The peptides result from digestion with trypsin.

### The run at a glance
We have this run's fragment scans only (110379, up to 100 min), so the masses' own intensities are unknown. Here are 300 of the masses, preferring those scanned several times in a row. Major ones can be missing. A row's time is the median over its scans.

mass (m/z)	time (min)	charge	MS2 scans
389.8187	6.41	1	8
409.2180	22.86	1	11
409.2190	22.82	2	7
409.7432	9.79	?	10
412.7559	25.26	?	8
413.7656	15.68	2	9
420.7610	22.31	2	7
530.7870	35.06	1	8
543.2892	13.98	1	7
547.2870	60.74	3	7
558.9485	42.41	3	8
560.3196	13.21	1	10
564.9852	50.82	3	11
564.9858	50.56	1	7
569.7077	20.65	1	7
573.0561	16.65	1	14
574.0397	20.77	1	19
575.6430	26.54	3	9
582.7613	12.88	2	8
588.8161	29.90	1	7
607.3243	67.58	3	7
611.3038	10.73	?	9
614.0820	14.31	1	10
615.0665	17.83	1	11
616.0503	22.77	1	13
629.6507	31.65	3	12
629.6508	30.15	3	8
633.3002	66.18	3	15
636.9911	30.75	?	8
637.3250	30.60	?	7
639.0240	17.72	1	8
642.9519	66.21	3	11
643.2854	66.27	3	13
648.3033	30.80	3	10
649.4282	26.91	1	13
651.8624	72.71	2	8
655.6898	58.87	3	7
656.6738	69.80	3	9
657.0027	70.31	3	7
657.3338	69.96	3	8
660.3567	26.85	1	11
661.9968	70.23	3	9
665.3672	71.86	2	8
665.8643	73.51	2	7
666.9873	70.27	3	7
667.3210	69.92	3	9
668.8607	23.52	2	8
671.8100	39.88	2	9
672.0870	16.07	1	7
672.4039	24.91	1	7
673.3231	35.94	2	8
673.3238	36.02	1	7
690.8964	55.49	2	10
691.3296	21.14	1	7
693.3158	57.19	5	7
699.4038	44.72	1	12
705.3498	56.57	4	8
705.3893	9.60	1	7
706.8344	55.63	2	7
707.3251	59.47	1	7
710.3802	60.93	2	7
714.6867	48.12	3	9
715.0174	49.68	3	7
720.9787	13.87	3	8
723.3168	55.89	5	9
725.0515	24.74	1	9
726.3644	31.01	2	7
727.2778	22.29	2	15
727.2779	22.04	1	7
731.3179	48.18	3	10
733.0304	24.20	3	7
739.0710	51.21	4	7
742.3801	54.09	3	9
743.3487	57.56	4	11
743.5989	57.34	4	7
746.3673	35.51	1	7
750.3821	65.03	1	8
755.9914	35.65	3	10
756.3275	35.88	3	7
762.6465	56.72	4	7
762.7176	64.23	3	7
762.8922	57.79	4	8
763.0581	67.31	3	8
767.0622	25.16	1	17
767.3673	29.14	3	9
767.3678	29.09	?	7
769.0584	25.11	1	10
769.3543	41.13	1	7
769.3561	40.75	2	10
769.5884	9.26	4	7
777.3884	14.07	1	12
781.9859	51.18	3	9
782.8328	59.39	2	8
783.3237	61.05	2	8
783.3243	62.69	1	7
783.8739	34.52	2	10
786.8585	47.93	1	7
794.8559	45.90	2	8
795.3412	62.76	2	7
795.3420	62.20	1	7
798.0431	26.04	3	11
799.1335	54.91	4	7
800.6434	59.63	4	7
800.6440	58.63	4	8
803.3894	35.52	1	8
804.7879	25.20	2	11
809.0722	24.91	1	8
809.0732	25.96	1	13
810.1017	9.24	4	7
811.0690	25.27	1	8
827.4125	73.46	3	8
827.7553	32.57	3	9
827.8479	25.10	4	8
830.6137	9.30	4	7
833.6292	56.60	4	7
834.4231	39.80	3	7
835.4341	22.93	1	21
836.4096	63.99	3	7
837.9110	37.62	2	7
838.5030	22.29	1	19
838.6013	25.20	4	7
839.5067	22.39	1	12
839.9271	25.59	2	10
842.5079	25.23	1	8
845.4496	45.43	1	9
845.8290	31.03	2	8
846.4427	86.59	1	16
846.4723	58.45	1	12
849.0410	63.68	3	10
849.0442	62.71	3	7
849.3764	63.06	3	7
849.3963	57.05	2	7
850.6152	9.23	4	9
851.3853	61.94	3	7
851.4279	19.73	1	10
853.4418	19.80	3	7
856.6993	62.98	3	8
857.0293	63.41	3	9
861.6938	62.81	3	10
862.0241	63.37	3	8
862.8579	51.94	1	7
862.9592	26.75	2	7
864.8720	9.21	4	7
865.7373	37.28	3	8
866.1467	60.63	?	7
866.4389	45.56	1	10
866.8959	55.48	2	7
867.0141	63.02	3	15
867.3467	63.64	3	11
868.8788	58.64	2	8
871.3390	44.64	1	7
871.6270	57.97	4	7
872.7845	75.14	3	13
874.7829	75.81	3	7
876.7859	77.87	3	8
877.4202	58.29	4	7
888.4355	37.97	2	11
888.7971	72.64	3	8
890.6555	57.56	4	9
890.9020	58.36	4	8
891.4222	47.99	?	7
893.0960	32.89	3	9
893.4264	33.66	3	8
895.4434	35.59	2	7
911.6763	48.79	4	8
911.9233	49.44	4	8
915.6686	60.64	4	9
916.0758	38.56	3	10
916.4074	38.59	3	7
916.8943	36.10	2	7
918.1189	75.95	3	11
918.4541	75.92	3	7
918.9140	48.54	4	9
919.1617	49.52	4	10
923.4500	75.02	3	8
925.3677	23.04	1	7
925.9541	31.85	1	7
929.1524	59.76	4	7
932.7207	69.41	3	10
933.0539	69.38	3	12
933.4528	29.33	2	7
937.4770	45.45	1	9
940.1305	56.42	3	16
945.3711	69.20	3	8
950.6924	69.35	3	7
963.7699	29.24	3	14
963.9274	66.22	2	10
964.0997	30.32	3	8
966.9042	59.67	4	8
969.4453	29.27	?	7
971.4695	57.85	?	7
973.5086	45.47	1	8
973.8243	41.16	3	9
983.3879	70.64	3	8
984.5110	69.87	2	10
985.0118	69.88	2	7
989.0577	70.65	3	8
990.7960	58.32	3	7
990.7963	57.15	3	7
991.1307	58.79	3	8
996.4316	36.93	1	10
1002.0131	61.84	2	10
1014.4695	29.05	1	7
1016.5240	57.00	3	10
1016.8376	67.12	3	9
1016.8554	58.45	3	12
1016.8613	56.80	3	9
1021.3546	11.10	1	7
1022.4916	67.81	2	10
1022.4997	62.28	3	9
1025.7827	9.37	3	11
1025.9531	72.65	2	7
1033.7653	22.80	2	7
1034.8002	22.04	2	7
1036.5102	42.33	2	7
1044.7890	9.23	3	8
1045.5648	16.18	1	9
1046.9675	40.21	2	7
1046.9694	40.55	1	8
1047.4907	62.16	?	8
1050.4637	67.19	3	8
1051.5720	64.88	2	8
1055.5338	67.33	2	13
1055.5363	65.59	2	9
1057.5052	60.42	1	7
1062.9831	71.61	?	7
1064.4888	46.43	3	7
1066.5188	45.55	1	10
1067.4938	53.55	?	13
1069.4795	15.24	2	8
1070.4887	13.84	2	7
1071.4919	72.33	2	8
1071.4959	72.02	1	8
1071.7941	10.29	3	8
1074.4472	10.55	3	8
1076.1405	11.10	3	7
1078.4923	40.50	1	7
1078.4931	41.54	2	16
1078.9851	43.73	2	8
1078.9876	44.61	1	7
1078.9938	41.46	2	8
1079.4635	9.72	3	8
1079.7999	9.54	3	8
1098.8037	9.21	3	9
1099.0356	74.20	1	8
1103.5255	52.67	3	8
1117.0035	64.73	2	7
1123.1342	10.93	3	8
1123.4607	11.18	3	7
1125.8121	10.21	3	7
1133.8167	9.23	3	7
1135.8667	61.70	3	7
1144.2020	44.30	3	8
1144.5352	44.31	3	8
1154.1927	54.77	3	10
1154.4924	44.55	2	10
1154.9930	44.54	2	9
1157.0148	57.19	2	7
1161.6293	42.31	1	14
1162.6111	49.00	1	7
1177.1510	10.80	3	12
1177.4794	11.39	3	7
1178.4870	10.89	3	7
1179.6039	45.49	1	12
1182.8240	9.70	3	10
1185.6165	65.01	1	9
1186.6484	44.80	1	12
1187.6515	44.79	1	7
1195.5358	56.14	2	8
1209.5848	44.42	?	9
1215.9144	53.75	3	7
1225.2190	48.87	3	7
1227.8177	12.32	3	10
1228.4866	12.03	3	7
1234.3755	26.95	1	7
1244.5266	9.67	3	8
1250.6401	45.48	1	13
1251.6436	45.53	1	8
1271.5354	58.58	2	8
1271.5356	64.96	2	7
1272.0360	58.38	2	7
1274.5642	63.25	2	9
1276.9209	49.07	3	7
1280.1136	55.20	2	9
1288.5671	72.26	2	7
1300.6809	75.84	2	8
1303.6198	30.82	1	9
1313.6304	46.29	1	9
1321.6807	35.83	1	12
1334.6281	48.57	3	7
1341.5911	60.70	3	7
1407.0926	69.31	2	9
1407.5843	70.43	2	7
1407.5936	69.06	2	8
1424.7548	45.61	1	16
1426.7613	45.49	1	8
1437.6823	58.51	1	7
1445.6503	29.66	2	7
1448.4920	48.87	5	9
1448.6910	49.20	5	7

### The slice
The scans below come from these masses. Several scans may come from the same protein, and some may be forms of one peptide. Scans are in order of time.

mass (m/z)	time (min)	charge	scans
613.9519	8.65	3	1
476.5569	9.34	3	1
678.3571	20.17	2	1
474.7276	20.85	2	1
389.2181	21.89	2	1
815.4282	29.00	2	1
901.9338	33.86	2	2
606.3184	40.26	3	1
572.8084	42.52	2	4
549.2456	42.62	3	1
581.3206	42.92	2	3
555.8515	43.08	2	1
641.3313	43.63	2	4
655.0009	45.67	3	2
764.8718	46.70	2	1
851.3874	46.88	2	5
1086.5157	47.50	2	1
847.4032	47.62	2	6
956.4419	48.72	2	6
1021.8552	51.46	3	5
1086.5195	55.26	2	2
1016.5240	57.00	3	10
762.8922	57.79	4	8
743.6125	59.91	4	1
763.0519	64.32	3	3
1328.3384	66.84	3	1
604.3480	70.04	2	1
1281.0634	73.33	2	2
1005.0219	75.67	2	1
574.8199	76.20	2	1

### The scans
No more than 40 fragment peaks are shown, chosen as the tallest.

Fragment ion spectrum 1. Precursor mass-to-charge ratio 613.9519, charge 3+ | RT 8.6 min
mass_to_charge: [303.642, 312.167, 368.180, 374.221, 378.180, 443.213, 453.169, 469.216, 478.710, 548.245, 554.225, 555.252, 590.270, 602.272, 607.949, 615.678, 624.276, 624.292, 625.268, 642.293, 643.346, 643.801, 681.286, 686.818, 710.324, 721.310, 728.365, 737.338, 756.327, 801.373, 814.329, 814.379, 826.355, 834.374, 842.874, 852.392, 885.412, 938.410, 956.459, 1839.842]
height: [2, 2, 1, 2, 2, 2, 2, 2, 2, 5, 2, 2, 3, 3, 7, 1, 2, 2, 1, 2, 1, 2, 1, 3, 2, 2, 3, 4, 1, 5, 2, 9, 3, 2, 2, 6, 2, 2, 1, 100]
Fragment ions: 374.221 -> y3 +QAR, 814.379 -> y7, 885.412 -> y8 +A, 443.213 -> y8²⁺, 956.459 -> y9 +A, 686.818 -> y14²⁺, 737.338 -> y15²⁺ +T, 801.373 -> y16²⁺ +Q, 555.252 -> b5, 642.293 -> b6 +S, 756.327 -> b8 +GG, 710.324 -> y6-NH3, 842.874 -> y17-H2O²⁺, 624.276 -> b6-H2O, 625.268 -> b6-NH3, 681.286 -> b7-H2O, 938.410 -> b10-NH3, 469.216 -> b10-H2O²⁺, 548.245 -> b12-H2O²⁺, 607.949 -> parent-H2O³⁺, 1839.842 -> parent
Possible identities:
1) HTQTSSGGQAASSHEQAR	confident

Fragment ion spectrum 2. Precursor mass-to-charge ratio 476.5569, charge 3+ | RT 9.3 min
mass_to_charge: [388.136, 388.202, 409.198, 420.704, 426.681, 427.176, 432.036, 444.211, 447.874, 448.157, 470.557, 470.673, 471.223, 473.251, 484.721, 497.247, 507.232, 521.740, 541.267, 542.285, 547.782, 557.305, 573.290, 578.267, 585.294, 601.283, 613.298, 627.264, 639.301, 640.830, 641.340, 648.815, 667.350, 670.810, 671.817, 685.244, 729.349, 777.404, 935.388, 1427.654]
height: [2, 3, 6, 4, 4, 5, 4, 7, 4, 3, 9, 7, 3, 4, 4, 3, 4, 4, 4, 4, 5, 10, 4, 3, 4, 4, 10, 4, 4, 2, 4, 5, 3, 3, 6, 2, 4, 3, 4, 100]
Fragment ions: 557.305 -> y5, 729.349 -> y7 +GD, 541.267 -> y10²⁺ +HSK, 613.298 -> y12²⁺ +GS, 409.198 -> y12³⁺, 670.810 -> y13²⁺ +D, 627.264 -> b13²⁺, 427.176 -> b9-H2O²⁺, 470.557 -> parent-H2O³⁺
Possible identities:
1) SDGSHSKGDGIPDR	fairly confident

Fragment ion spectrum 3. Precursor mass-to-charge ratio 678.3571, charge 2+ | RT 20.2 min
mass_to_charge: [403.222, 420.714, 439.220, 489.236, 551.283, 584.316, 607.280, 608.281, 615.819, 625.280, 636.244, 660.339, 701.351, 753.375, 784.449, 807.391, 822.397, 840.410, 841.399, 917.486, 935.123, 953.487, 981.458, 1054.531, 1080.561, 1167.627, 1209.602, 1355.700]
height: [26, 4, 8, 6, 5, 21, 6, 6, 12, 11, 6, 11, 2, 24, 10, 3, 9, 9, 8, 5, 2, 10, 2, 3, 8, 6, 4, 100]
Fragment ions: 439.220 -> y3 +YEK, 625.280 -> y5 +AD, 753.375 -> y6 +K, 840.410 -> y7 +S, 420.714 -> y7²⁺, 953.487 -> y8 +L, 1054.531 -> y9 +T, 1167.627 -> y10 +L, 584.316 -> y10²⁺, 403.222 -> b4, 917.486 -> b9, 1080.561 -> b10 +Y, 1209.602 -> b11 +E, 607.280 -> y5-H2O, 822.397 -> y7-H2O, 784.449 -> b8-H2O, 1355.700 -> parent
Possible identities:
1) STLTLSKADYEK	confident

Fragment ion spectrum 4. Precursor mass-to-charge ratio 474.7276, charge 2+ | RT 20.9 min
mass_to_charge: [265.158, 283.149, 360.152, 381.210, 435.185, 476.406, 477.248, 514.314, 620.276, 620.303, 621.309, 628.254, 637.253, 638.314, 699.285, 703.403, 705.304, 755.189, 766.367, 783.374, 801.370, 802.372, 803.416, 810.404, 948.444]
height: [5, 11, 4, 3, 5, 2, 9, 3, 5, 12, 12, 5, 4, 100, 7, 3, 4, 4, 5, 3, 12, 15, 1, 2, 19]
Fragment ions: 381.210 -> y3 +FSK, 638.314 -> y5 +EQ, 801.370 -> y6 +Y, 620.303 -> y5-H2O, 783.374 -> y6-H2O, 283.149 -> a2, 948.444 -> parent
Possible identities:
1) FYEQFSK	tentative

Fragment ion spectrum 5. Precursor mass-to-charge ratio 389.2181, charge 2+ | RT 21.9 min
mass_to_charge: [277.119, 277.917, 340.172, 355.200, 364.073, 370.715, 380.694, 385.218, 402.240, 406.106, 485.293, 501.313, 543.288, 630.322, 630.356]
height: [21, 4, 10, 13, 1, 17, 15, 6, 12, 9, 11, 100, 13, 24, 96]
Fragment ions: 501.313 -> y5, 630.356 -> y6 +E, 277.119 -> b2 +FE
Possible identities:
1) FEAAALR	tentative

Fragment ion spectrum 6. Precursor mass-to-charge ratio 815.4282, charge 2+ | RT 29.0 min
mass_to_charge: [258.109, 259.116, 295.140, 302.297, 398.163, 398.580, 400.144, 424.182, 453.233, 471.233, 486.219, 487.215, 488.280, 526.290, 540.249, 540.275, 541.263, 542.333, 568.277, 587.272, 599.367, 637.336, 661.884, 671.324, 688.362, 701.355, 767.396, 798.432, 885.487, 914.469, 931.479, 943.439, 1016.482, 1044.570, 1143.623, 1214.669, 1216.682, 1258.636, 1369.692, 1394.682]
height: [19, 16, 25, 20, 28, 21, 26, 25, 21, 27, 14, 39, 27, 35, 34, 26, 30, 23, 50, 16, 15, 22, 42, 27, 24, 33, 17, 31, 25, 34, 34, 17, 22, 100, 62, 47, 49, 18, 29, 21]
Fragment ions: 488.280 -> y4, 931.479 -> y8, 1044.570 -> y9 +L, 1143.623 -> y10 +V, 1214.669 -> y11 +A, 487.215 -> b6, 943.439 -> b10, 1369.692 -> b14, 798.432 -> y7-H2O, 914.469 -> y8-NH3, 398.163 -> b5-H2O, 568.277 -> b7-H2O, 258.109 -> int GAE
Possible identities:
1) TGAEGAVLDEAKNINK	fairly confident

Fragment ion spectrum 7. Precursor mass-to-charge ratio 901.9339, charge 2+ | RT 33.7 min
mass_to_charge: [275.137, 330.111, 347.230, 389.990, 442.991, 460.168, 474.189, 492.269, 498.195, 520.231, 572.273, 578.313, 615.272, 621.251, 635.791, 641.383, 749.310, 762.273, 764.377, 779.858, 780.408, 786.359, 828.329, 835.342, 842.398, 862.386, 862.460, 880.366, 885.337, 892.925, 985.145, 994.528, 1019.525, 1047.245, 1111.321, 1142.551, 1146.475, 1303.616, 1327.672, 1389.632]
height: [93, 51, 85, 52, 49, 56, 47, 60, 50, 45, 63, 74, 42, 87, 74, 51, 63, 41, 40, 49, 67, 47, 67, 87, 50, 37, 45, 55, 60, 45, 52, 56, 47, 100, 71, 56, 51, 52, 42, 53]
Fragment ions: 621.251 -> y6, 749.310 -> y7 +Q, 862.386 -> y8 +L, 641.383 -> b5, 764.377 -> b14²⁺, 460.168 -> y4-NH3, 779.858 -> y14-NH3²⁺, 892.925 -> parent-H2O²⁺
Possible identities:
1) VQWKVDNALQSGNSQE	leaning

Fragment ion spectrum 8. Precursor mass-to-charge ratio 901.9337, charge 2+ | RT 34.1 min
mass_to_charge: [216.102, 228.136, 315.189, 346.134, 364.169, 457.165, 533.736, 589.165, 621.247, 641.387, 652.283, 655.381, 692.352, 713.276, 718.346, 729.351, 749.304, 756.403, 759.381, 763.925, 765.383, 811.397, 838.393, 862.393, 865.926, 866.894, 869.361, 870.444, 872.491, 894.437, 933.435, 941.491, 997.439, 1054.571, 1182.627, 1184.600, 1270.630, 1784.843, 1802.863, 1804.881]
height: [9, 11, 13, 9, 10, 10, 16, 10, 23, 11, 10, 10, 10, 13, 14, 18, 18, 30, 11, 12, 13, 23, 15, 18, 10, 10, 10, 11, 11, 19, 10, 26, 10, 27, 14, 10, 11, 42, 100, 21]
Fragment ions: 621.247 -> y6, 749.304 -> y7 +Q, 862.393 -> y8 +L, 933.435 -> y9 +A, 228.136 -> b2 +VQ, 641.387 -> b5 +WKV, 756.403 -> b6 +D, 870.444 -> b7 +N, 941.491 -> b8 +A, 1054.571 -> b9 +L, 1182.627 -> b10 +Q, 1802.863 -> parent, 346.134 -> int SGNS
Possible identities:
1) VQWKVDNALQSGNSQE	fairly confident

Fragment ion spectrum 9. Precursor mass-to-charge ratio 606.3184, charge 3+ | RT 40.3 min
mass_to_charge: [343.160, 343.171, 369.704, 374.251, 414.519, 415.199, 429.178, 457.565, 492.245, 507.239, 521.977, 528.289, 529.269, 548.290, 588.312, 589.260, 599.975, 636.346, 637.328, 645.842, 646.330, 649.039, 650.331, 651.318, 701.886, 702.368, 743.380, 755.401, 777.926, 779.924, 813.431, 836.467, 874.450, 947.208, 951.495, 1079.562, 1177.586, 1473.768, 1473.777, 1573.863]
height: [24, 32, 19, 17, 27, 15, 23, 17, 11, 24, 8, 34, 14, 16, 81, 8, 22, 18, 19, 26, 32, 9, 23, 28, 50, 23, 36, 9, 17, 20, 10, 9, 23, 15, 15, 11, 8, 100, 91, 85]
Fragment ions: 374.251 -> y3 +AKR, 636.346 -> y5 +FD, 836.467 -> y7 +TV, 588.312 -> y10²⁺ +PQN, 701.886 -> y12²⁺ +LN, 1473.777 -> y13 +A, 343.160 -> b3 +N[+0.9840]QV, 777.926 -> y14-H2O²⁺, 599.975 -> parent-H2O³⁺
Possible identities:
1) N[+0.9840]QVALNPQNTVFDAKR at M+1	leaning

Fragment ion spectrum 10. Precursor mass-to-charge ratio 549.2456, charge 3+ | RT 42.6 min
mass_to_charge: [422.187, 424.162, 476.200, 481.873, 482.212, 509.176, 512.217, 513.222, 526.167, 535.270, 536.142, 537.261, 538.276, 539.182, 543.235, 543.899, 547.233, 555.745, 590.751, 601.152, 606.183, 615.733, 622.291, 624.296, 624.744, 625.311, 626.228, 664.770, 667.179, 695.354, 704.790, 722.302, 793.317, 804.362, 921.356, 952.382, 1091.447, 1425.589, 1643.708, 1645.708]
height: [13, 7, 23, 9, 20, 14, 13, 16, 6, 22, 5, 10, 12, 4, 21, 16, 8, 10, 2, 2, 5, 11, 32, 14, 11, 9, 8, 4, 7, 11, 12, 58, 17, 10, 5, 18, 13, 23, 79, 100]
Fragment ions: 422.187 -> y3 +SC[+57.0215]R, 535.270 -> y4 +L, 622.291 -> y5 +S, 543.235 -> parent-H2O³⁺, 1645.708 -> parent
Possible identities:
1) MPYN[+0.9840]FC[+57.0215]LPSLSC[+57.0215]R	tentative
2) MPYNFC[+57.0215]LPSLSC[+57.0215]R at M+1	doubtful
Deamidation and a 13C precursor both add about 1 Da.

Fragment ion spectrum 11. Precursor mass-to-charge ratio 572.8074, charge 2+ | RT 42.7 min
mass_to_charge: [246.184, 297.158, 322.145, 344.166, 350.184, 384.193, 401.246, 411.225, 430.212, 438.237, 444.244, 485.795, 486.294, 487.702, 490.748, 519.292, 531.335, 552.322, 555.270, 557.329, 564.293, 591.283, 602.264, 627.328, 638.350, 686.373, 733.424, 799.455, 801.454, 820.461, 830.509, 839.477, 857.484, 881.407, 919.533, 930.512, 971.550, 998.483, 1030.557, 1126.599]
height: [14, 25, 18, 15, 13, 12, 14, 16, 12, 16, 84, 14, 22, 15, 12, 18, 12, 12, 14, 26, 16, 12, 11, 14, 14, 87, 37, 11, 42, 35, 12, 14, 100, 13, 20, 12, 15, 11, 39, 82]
Fragment ions: 246.184 -> y2 +VK, 519.292 -> y4 +C[+57.0215]L, 733.424 -> y6 +LT, 820.461 -> y7 +S, 919.533 -> y8 +V, 998.483 -> b9, 1030.557 -> y9-NH3, 881.407 -> b8-H2O, 297.158 -> a3, 564.293 -> parent-NH3²⁺
Possible identities:
1) N[-17.0265]QVSLTC[+57.0215]LVK	tentative
2) NQ[-17.0265]VSLTC[+57.0215]LVK	doubtful
The fragments leave the site open.

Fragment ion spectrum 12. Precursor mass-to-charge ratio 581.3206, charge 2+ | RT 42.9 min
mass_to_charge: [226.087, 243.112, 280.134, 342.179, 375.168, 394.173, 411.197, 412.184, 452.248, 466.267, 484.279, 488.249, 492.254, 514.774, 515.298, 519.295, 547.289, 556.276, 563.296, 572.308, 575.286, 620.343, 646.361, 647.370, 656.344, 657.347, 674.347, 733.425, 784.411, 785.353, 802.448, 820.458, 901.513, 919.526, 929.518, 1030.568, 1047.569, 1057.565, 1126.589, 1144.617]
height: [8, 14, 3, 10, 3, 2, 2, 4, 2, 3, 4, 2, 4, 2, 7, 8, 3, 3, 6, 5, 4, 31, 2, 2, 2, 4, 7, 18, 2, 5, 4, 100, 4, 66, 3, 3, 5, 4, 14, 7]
Fragment ions: 519.295 -> y4, 620.343 -> y5 +T, 733.425 -> y6 +L, 820.458 -> y7 +S, 919.526 -> y8 +V, 342.179 -> b3 +NQV, 802.448 -> y7-H2O, 901.513 -> y8-H2O, 1030.568 -> y9-NH3, 411.197 -> b4-H2O, 412.184 -> b4-NH3, 785.353 -> b7-H2O, 572.308 -> parent-H2O²⁺, 375.168 -> int LTC[+57.0215], 488.249 -> int LTC[+57.0215]L
Possible identities:
1) NQVSLTC[+57.0215]LVK	confident

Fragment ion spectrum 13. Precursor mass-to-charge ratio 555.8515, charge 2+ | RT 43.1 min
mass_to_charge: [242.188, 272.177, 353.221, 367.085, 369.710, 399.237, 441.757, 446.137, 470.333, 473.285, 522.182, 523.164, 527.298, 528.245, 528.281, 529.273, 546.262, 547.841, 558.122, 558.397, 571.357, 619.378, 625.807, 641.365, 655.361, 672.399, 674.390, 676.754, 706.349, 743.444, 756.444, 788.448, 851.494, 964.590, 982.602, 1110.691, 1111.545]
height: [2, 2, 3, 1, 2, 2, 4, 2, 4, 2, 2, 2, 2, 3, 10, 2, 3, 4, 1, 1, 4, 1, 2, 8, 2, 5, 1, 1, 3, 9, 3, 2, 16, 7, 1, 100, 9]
Fragment ions: 470.333 -> y4, 399.237 -> b3 +RLE, 528.281 -> b4 +E, 641.365 -> b5 +I, 369.710 -> b6²⁺ +P, 851.494 -> b7 +L, 964.590 -> b8 +I, 242.188 -> y2-H2O, 1110.691 -> parent
Possible identities:
1) RLEEIPLIK	fairly confident

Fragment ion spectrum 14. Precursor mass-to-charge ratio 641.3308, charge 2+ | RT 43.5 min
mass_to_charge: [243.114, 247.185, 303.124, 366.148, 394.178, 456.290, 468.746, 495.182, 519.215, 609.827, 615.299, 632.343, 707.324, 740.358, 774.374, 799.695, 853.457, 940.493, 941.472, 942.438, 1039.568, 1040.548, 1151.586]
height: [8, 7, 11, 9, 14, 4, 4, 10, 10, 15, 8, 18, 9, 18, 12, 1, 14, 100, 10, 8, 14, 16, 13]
Fragment ions: 456.290 -> y4, 853.457 -> y9, 940.493 -> y10 +S
Possible identities:
1) GGGLGSPGEGGALPR	tentative

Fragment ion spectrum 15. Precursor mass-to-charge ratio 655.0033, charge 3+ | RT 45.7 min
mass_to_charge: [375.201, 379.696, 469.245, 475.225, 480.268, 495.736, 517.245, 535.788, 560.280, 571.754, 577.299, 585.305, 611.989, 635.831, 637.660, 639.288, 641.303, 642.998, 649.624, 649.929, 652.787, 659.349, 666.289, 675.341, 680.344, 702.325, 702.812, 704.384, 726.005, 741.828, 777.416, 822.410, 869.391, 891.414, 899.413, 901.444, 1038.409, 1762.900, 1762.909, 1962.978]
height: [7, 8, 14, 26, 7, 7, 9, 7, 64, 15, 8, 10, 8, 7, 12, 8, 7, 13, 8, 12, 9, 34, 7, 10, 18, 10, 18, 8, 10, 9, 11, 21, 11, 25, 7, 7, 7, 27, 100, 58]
Fragment ions: 475.225 -> y4, 675.341 -> y6 +SL, 891.414 -> y8 +DT, 1762.909 -> y16, 611.989 -> y17³⁺ +A, 379.696 -> y7-H2O²⁺, 585.305 -> b11-H2O²⁺, 635.831 -> b12-H2O²⁺, 1962.978 -> parent
Possible identities:
1) EAPNPIHLTVDTSLQN[+0.9840]GR	doubtful

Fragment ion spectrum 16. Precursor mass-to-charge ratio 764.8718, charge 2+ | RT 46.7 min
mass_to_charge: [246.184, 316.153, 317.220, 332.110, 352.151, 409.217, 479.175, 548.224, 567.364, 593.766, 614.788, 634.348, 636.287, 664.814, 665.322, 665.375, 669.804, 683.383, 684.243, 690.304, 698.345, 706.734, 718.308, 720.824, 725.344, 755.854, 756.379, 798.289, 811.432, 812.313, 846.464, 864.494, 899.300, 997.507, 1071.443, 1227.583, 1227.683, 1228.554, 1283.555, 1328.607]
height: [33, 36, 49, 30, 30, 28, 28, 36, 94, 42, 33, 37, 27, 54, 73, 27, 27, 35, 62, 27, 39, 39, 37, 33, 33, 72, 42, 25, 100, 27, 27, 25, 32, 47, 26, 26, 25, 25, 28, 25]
Fragment ions: 246.184 -> y2 +VK, 317.220 -> y3 +A, 567.364 -> y5 +HL, 811.432 -> y7 +ED, 997.507 -> y8 +W, 1227.583 -> y10 +N[+0.9840]D, 1328.607 -> y11 +T, 664.814 -> y11²⁺, 718.308 -> b6, 1283.555 -> b11, 665.375 -> y6-NH3, 755.854 -> parent-H2O²⁺, 332.110 -> int TN[+0.9840]D, 665.322 -> y11²⁺ M+1
Possible identities:
1) SLTN[+0.9840]DWEDHLAVK	fairly confident

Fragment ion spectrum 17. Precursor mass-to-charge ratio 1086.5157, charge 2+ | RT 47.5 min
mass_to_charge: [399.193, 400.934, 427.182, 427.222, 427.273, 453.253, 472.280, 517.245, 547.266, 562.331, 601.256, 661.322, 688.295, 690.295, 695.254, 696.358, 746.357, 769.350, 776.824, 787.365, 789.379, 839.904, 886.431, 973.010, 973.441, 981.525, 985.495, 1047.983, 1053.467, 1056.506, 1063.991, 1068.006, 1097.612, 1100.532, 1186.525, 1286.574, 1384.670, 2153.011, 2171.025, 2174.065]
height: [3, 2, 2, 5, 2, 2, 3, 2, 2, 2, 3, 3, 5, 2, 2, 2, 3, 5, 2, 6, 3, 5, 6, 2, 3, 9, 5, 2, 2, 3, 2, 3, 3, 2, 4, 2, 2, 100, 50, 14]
Fragment ions: 1384.670 -> y13, 787.365 -> b7, 886.431 -> b8 +V, 973.441 -> b9 +S, 769.350 -> b7-H2O, 2171.025 -> parent
Possible identities:
1) REEEVSGVSDPQPQDAGSRK at M+1	doubtful

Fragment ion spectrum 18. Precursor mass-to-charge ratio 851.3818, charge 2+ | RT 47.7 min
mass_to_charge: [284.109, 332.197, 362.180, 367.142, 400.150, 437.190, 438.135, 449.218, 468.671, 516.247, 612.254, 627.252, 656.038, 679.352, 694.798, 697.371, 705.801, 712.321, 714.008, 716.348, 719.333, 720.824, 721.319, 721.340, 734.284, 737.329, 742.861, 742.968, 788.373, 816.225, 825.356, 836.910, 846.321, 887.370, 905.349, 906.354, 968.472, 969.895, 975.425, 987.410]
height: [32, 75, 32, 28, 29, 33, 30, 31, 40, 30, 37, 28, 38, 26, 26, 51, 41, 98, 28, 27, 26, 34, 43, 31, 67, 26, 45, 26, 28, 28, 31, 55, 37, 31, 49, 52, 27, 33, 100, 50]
Fragment ions: no assignments
Possible identities: no peptide assigned

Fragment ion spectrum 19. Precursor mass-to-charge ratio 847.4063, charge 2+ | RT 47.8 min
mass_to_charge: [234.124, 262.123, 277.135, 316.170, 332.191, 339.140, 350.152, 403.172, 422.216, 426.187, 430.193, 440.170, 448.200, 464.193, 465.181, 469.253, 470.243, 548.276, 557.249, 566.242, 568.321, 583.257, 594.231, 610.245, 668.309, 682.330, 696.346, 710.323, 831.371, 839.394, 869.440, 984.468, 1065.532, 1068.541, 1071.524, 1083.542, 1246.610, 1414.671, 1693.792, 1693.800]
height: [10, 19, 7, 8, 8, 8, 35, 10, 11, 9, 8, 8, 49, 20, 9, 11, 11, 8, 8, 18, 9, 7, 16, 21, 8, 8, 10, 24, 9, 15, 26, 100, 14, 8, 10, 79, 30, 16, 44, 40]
Fragment ions: no assignments
Possible identities: no reliable match

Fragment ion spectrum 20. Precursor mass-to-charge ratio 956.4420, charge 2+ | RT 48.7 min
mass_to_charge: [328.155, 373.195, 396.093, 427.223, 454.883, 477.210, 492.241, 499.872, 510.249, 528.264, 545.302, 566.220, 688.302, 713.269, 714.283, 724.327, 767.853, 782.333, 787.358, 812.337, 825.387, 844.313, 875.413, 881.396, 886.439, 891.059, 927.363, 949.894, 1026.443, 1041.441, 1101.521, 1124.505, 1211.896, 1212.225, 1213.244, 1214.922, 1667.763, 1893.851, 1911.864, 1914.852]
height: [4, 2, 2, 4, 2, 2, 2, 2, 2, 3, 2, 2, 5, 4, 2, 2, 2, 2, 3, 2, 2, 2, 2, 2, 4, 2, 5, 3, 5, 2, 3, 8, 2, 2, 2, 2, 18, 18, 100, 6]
Fragment ions: 713.269 -> y6, 812.337 -> y7 +V, 927.363 -> y8 +D, 1026.443 -> y9 +V, 328.155 -> b3 +TPE, 427.223 -> b4 +V, 528.264 -> b5 +T, 688.302 -> b6 +C[+57.0215], 787.358 -> b7 +V, 886.439 -> b8 +V, 1667.763 -> b15, 510.249 -> b5-H2O, 767.853 -> b14-H2O²⁺, 825.387 -> b15-H2O²⁺, 1911.864 -> parent
Possible identities:
1) TPEVTC[+57.0215]VVVDVSHEDPE	confident

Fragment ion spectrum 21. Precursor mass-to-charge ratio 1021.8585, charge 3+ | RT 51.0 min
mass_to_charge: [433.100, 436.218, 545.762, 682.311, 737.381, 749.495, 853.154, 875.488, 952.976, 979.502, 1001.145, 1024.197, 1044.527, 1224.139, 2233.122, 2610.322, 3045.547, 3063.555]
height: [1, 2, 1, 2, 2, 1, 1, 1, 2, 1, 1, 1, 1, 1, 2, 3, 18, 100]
Fragment ions: 2233.122 -> y19, 1224.139 -> y21²⁺ +TL, 2610.322 -> y22 +Y, 436.218 -> b4-H2O, 3063.555 -> parent
Possible identities:
1) EPQVYTLPPSREEM[+15.9949]TKNQVSLTC[+57.0215]LVK	doubtful

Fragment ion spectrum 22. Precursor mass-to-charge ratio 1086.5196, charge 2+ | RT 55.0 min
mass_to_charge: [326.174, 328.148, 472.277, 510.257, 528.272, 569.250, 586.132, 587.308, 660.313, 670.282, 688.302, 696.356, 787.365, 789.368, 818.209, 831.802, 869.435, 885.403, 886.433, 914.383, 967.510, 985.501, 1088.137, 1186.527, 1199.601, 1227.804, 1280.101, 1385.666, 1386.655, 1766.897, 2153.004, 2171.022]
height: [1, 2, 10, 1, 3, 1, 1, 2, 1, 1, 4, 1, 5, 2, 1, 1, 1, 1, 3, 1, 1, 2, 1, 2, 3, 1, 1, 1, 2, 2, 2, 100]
Fragment ions: 1385.666 -> y13, 787.365 -> b7, 886.433 -> b8 +V
Possible identities:
1) REEEVSGVSDPQPQ[+0.9840]DAGSRK	doubtful
2) REEEVSGVSDPQ[+0.9840]PQDAGSRK	doubtful
3) REEEVSGVSDPQPQDAGSRK at M+1	doubtful
Deamidation and a 13C precursor both add about 1 Da.

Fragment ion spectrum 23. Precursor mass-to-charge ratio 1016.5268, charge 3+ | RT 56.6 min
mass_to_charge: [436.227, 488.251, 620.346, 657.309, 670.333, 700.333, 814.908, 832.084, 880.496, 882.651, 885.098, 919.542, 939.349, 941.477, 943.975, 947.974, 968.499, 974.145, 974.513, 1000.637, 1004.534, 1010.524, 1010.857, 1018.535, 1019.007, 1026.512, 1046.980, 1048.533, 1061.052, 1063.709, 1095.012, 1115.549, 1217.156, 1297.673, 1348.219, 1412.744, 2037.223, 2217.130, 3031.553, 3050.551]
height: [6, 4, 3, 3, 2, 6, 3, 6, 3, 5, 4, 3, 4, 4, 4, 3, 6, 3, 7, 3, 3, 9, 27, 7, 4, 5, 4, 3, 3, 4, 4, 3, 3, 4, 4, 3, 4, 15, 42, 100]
Fragment ions: 620.346 -> y5, 919.542 -> y8 +VSL, 968.499 -> y16²⁺, 2217.130 -> y19 +PPS, 1297.673 -> y22²⁺ +YTL, 943.975 -> b16²⁺, 436.227 -> b4-H2O, 700.333 -> b6-H2O, 1010.524 -> parent-H2O³⁺, 1010.857 -> parent-NH3³⁺, 488.251 -> int PQVY
Possible identities:
1) EPQVYTLPPSREEMTKNQVSLTC[+57.0215]LVK	tentative

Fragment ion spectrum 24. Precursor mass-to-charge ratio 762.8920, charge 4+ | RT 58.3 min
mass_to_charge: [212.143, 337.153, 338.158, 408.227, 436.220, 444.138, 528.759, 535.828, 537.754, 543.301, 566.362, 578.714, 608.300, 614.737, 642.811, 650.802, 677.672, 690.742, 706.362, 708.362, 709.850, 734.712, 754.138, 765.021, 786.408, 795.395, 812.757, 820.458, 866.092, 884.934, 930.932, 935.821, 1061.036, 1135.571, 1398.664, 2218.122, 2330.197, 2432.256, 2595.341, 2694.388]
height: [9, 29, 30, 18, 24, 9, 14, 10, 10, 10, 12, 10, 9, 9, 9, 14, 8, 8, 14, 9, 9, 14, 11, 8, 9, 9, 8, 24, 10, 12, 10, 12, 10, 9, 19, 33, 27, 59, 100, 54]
Fragment ions: 820.458 -> y7, 1061.036 -> y18²⁺, 2218.122 -> y19 +P, 2432.256 -> y21 +TL, 2595.341 -> y22 +Y, 2694.388 -> y23 +V, 706.362 -> y24⁴⁺ +Q, 337.153 -> b3-H2O, 436.220 -> b4-H2O
Possible identities:
1) EPQVYTLPPSREEMTKN[+0.9840]QVSLTC[+57.0215]LVK	doubtful
2) EPQVYTLPPSREEMTKNQ[+0.9840]VSLTC[+57.0215]LVK	doubtful
The fragments leave the site open.

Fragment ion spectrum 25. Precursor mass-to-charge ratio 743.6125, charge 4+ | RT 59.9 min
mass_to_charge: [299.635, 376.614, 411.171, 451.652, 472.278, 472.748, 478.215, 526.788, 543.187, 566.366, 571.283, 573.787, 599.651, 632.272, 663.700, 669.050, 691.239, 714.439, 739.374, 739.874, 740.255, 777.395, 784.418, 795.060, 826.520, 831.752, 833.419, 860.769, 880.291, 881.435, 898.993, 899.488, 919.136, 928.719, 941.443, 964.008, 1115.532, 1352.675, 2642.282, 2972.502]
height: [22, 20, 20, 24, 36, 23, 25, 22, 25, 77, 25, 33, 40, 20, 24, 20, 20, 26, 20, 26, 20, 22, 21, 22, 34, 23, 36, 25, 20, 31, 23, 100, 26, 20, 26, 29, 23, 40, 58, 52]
Fragment ions: 472.278 -> y4, 1352.675 -> y12, 2642.282 -> y23, 881.435 -> y23³⁺, 919.136 -> y24³⁺ +L, 833.419 -> b7
Possible identities:
1) DTLM[+15.9949]ISRTPEVTC[+57.0215]VVVDVSHEDPEVK	tentative

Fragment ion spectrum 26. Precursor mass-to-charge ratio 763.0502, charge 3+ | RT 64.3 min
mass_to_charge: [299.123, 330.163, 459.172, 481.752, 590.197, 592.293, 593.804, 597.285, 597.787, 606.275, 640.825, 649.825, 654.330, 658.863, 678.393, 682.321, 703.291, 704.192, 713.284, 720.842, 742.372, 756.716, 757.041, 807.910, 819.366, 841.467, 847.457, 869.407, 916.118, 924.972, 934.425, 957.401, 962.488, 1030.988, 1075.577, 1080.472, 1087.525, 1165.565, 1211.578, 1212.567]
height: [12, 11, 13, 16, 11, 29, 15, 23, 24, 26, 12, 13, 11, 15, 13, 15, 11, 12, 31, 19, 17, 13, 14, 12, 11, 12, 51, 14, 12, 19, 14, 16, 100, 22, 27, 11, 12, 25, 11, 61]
Fragment ions: 847.457 -> y7, 962.488 -> y8 +D, 481.752 -> y8²⁺, 1075.577 -> y9 +L, 742.372 -> b6, 593.804 -> y11-NH3²⁺, 597.285 -> b5-NH3, 597.787 -> b11-H2O²⁺, 654.330 -> b12-H2O²⁺, 757.041 -> parent-H2O³⁺
Possible identities:
1) Q[+0.9840]LEQ[+0.9840]LQGERGALDAELKAC[+57.0215]R	doubtful
2) QLEQ[+0.9840]LQ[+0.9840]GERGALDAELKAC[+57.0215]R	doubtful
3) Q[+0.9840]LEQLQ[+0.9840]GERGALDAELKAC[+57.0215]R	doubtful
4) Q[+0.9840]LEQLQGER[+0.9840]GALDAELKAC[+57.0215]R	doubtful
The fragments leave the site open.

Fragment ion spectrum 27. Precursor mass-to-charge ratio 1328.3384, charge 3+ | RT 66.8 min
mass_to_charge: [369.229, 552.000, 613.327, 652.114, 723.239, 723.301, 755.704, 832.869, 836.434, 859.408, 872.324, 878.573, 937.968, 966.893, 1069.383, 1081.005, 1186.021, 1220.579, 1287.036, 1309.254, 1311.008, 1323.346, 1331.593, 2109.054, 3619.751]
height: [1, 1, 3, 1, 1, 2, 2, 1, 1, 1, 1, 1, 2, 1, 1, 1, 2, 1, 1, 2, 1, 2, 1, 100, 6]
Fragment ions: 937.968 -> b16²⁺, 2109.054 -> b18 +HP
Possible identities:
1) KSVNPQWNHTFMFSGIHPQDIKNVC[+57.0215]LELTIWDK	tentative
2) NLTEGRVVFEDVAIYFSQEEWGHLDEAQRLLYR	doubtful
The evidence is split between these peptides.

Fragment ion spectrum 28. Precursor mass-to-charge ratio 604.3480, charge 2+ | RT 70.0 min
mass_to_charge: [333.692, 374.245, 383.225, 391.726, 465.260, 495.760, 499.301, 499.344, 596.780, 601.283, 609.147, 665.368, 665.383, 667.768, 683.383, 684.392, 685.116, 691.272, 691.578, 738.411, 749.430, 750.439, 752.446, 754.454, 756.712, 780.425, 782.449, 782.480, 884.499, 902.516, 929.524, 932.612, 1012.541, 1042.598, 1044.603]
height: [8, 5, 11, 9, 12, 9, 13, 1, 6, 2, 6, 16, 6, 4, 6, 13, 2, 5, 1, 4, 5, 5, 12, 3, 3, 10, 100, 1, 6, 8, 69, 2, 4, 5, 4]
Fragment ions: 780.425 -> y7, 499.301 -> b5, 683.383 -> b7 +PS, 782.449 -> b8 +V, 391.726 -> b8²⁺, 929.524 -> b9 +F, 465.260 -> b9²⁺, 1042.598 -> b10 +I, 665.368 -> b7-H2O, 754.454 -> a8
Possible identities:
1) RTVAAPSVFIF	confident

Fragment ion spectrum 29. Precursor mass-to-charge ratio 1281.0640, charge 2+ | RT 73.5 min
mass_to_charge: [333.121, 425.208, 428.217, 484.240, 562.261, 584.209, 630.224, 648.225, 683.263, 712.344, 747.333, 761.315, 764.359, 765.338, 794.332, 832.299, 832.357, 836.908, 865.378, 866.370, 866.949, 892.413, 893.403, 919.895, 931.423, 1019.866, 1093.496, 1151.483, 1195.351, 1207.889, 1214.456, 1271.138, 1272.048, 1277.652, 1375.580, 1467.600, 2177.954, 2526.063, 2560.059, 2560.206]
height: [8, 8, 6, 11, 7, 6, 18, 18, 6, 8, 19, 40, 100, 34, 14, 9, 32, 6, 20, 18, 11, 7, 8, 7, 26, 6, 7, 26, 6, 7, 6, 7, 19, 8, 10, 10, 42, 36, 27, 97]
Fragment ions: no assignments
Possible identities: not identified

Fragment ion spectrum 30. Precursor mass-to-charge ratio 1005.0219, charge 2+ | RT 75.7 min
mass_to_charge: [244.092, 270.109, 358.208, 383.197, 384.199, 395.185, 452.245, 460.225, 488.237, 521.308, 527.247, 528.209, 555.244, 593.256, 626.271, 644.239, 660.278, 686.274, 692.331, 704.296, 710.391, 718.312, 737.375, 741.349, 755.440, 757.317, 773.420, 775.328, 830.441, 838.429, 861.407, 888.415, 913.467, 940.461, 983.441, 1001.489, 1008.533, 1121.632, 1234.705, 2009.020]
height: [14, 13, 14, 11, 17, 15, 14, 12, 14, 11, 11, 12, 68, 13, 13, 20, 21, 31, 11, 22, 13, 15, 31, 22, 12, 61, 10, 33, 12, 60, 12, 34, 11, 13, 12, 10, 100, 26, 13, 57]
Fragment ions: 521.308 -> y4, 737.375 -> y6 +ES, 838.429 -> y7 +T, 1008.533 -> y9 +GI, 1121.632 -> y10 +L, 1234.705 -> y11 +I, 704.296 -> b7, 775.328 -> b8 +A, 888.415 -> b9 +I, 1001.489 -> b10 +L, 710.391 -> y13-NH3²⁺, 270.109 -> b3-H2O, 383.197 -> b4-H2O, 555.244 -> b6-H2O, 686.274 -> b7-H2O, 757.317 -> b8-H2O, 2009.020 -> parent
Possible identities:
1) EGTIGDMAILGITESFQVK	fairly confident

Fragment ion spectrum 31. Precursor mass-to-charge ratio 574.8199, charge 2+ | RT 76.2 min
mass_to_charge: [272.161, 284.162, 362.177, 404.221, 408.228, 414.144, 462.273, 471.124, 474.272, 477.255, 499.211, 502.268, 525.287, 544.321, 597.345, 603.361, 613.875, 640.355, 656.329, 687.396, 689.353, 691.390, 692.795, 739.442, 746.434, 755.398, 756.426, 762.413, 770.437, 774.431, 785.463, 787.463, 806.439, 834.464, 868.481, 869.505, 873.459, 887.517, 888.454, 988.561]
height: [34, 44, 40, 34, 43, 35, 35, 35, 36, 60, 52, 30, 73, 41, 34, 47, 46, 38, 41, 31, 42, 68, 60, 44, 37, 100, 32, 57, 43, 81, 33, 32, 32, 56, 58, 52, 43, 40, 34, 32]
Fragment ions: 806.439 -> y7, 272.161 -> b3 +TVA, 691.390 -> y6-H2O, 755.398 -> b8-H2O, 868.481 -> b9-H2O
Possible identities:
1) TVAAPSVFIFP	tentative

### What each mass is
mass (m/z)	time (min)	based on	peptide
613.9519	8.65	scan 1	HTQTSSGGQAASSHEQAR
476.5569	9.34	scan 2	SDGSHSKGDGIPDR
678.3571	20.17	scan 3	STLTLSKADYEK
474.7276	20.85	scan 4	FYEQFSK (uncertain)
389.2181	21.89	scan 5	FEAAALR (uncertain)
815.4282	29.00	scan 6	TGAEGAVLDEAKNINK
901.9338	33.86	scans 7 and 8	VQWKVDNALQSGNSQE
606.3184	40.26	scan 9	N[+0.9840]QVALNPQNTVFDAKR at M+1 (uncertain)
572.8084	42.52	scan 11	N[-17.0265]QVSLTC[+57.0215]LVK (uncertain)
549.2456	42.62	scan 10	MPYN[+0.9840]FC[+57.0215]LPSLSC[+57.0215]R (only a guess)
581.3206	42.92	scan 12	NQVSLTC[+57.0215]LVK
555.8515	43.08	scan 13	RLEEIPLIK
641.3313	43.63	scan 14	GGGLGSPGEGGALPR (uncertain)
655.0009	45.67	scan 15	EAPNPIHLTVDTSLQN[+0.9840]GR (only a guess)
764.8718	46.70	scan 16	SLTN[+0.9840]DWEDHLAVK
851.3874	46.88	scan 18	unknown
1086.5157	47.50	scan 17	REEEVSGVSDPQPQDAGSRK at M+1 (only a guess)
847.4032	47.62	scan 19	unknown
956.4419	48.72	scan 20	TPEVTC[+57.0215]VVVDVSHEDPE
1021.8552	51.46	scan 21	EPQVYTLPPSREEM[+15.9949]TKNQVSLTC[+57.0215]LVK (only a guess)
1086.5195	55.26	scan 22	REEEVSGVSDPQPQ[+0.9840]DAGSRK (only a guess)
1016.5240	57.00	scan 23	EPQVYTLPPSREEMTKNQVSLTC[+57.0215]LVK (uncertain)
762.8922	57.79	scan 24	EPQVYTLPPSREEMTKN[+0.9840]QVSLTC[+57.0215]LVK (only a guess)
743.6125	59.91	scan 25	DTLM[+15.9949]ISRTPEVTC[+57.0215]VVVDVSHEDPEVK (uncertain)
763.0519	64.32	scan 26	Q[+0.9840]LEQ[+0.9840]LQGERGALDAELKAC[+57.0215]R (only a guess)
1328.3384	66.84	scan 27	KSVNPQWNHTFMFSGIHPQDIKNVC[+57.0215]LELTIWDK (only a guess)
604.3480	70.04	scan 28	RTVAAPSVFIF
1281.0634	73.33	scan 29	unknown
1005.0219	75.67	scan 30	EGTIGDMAILGITESFQVK
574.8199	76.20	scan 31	TVAAPSVFIFP (uncertain)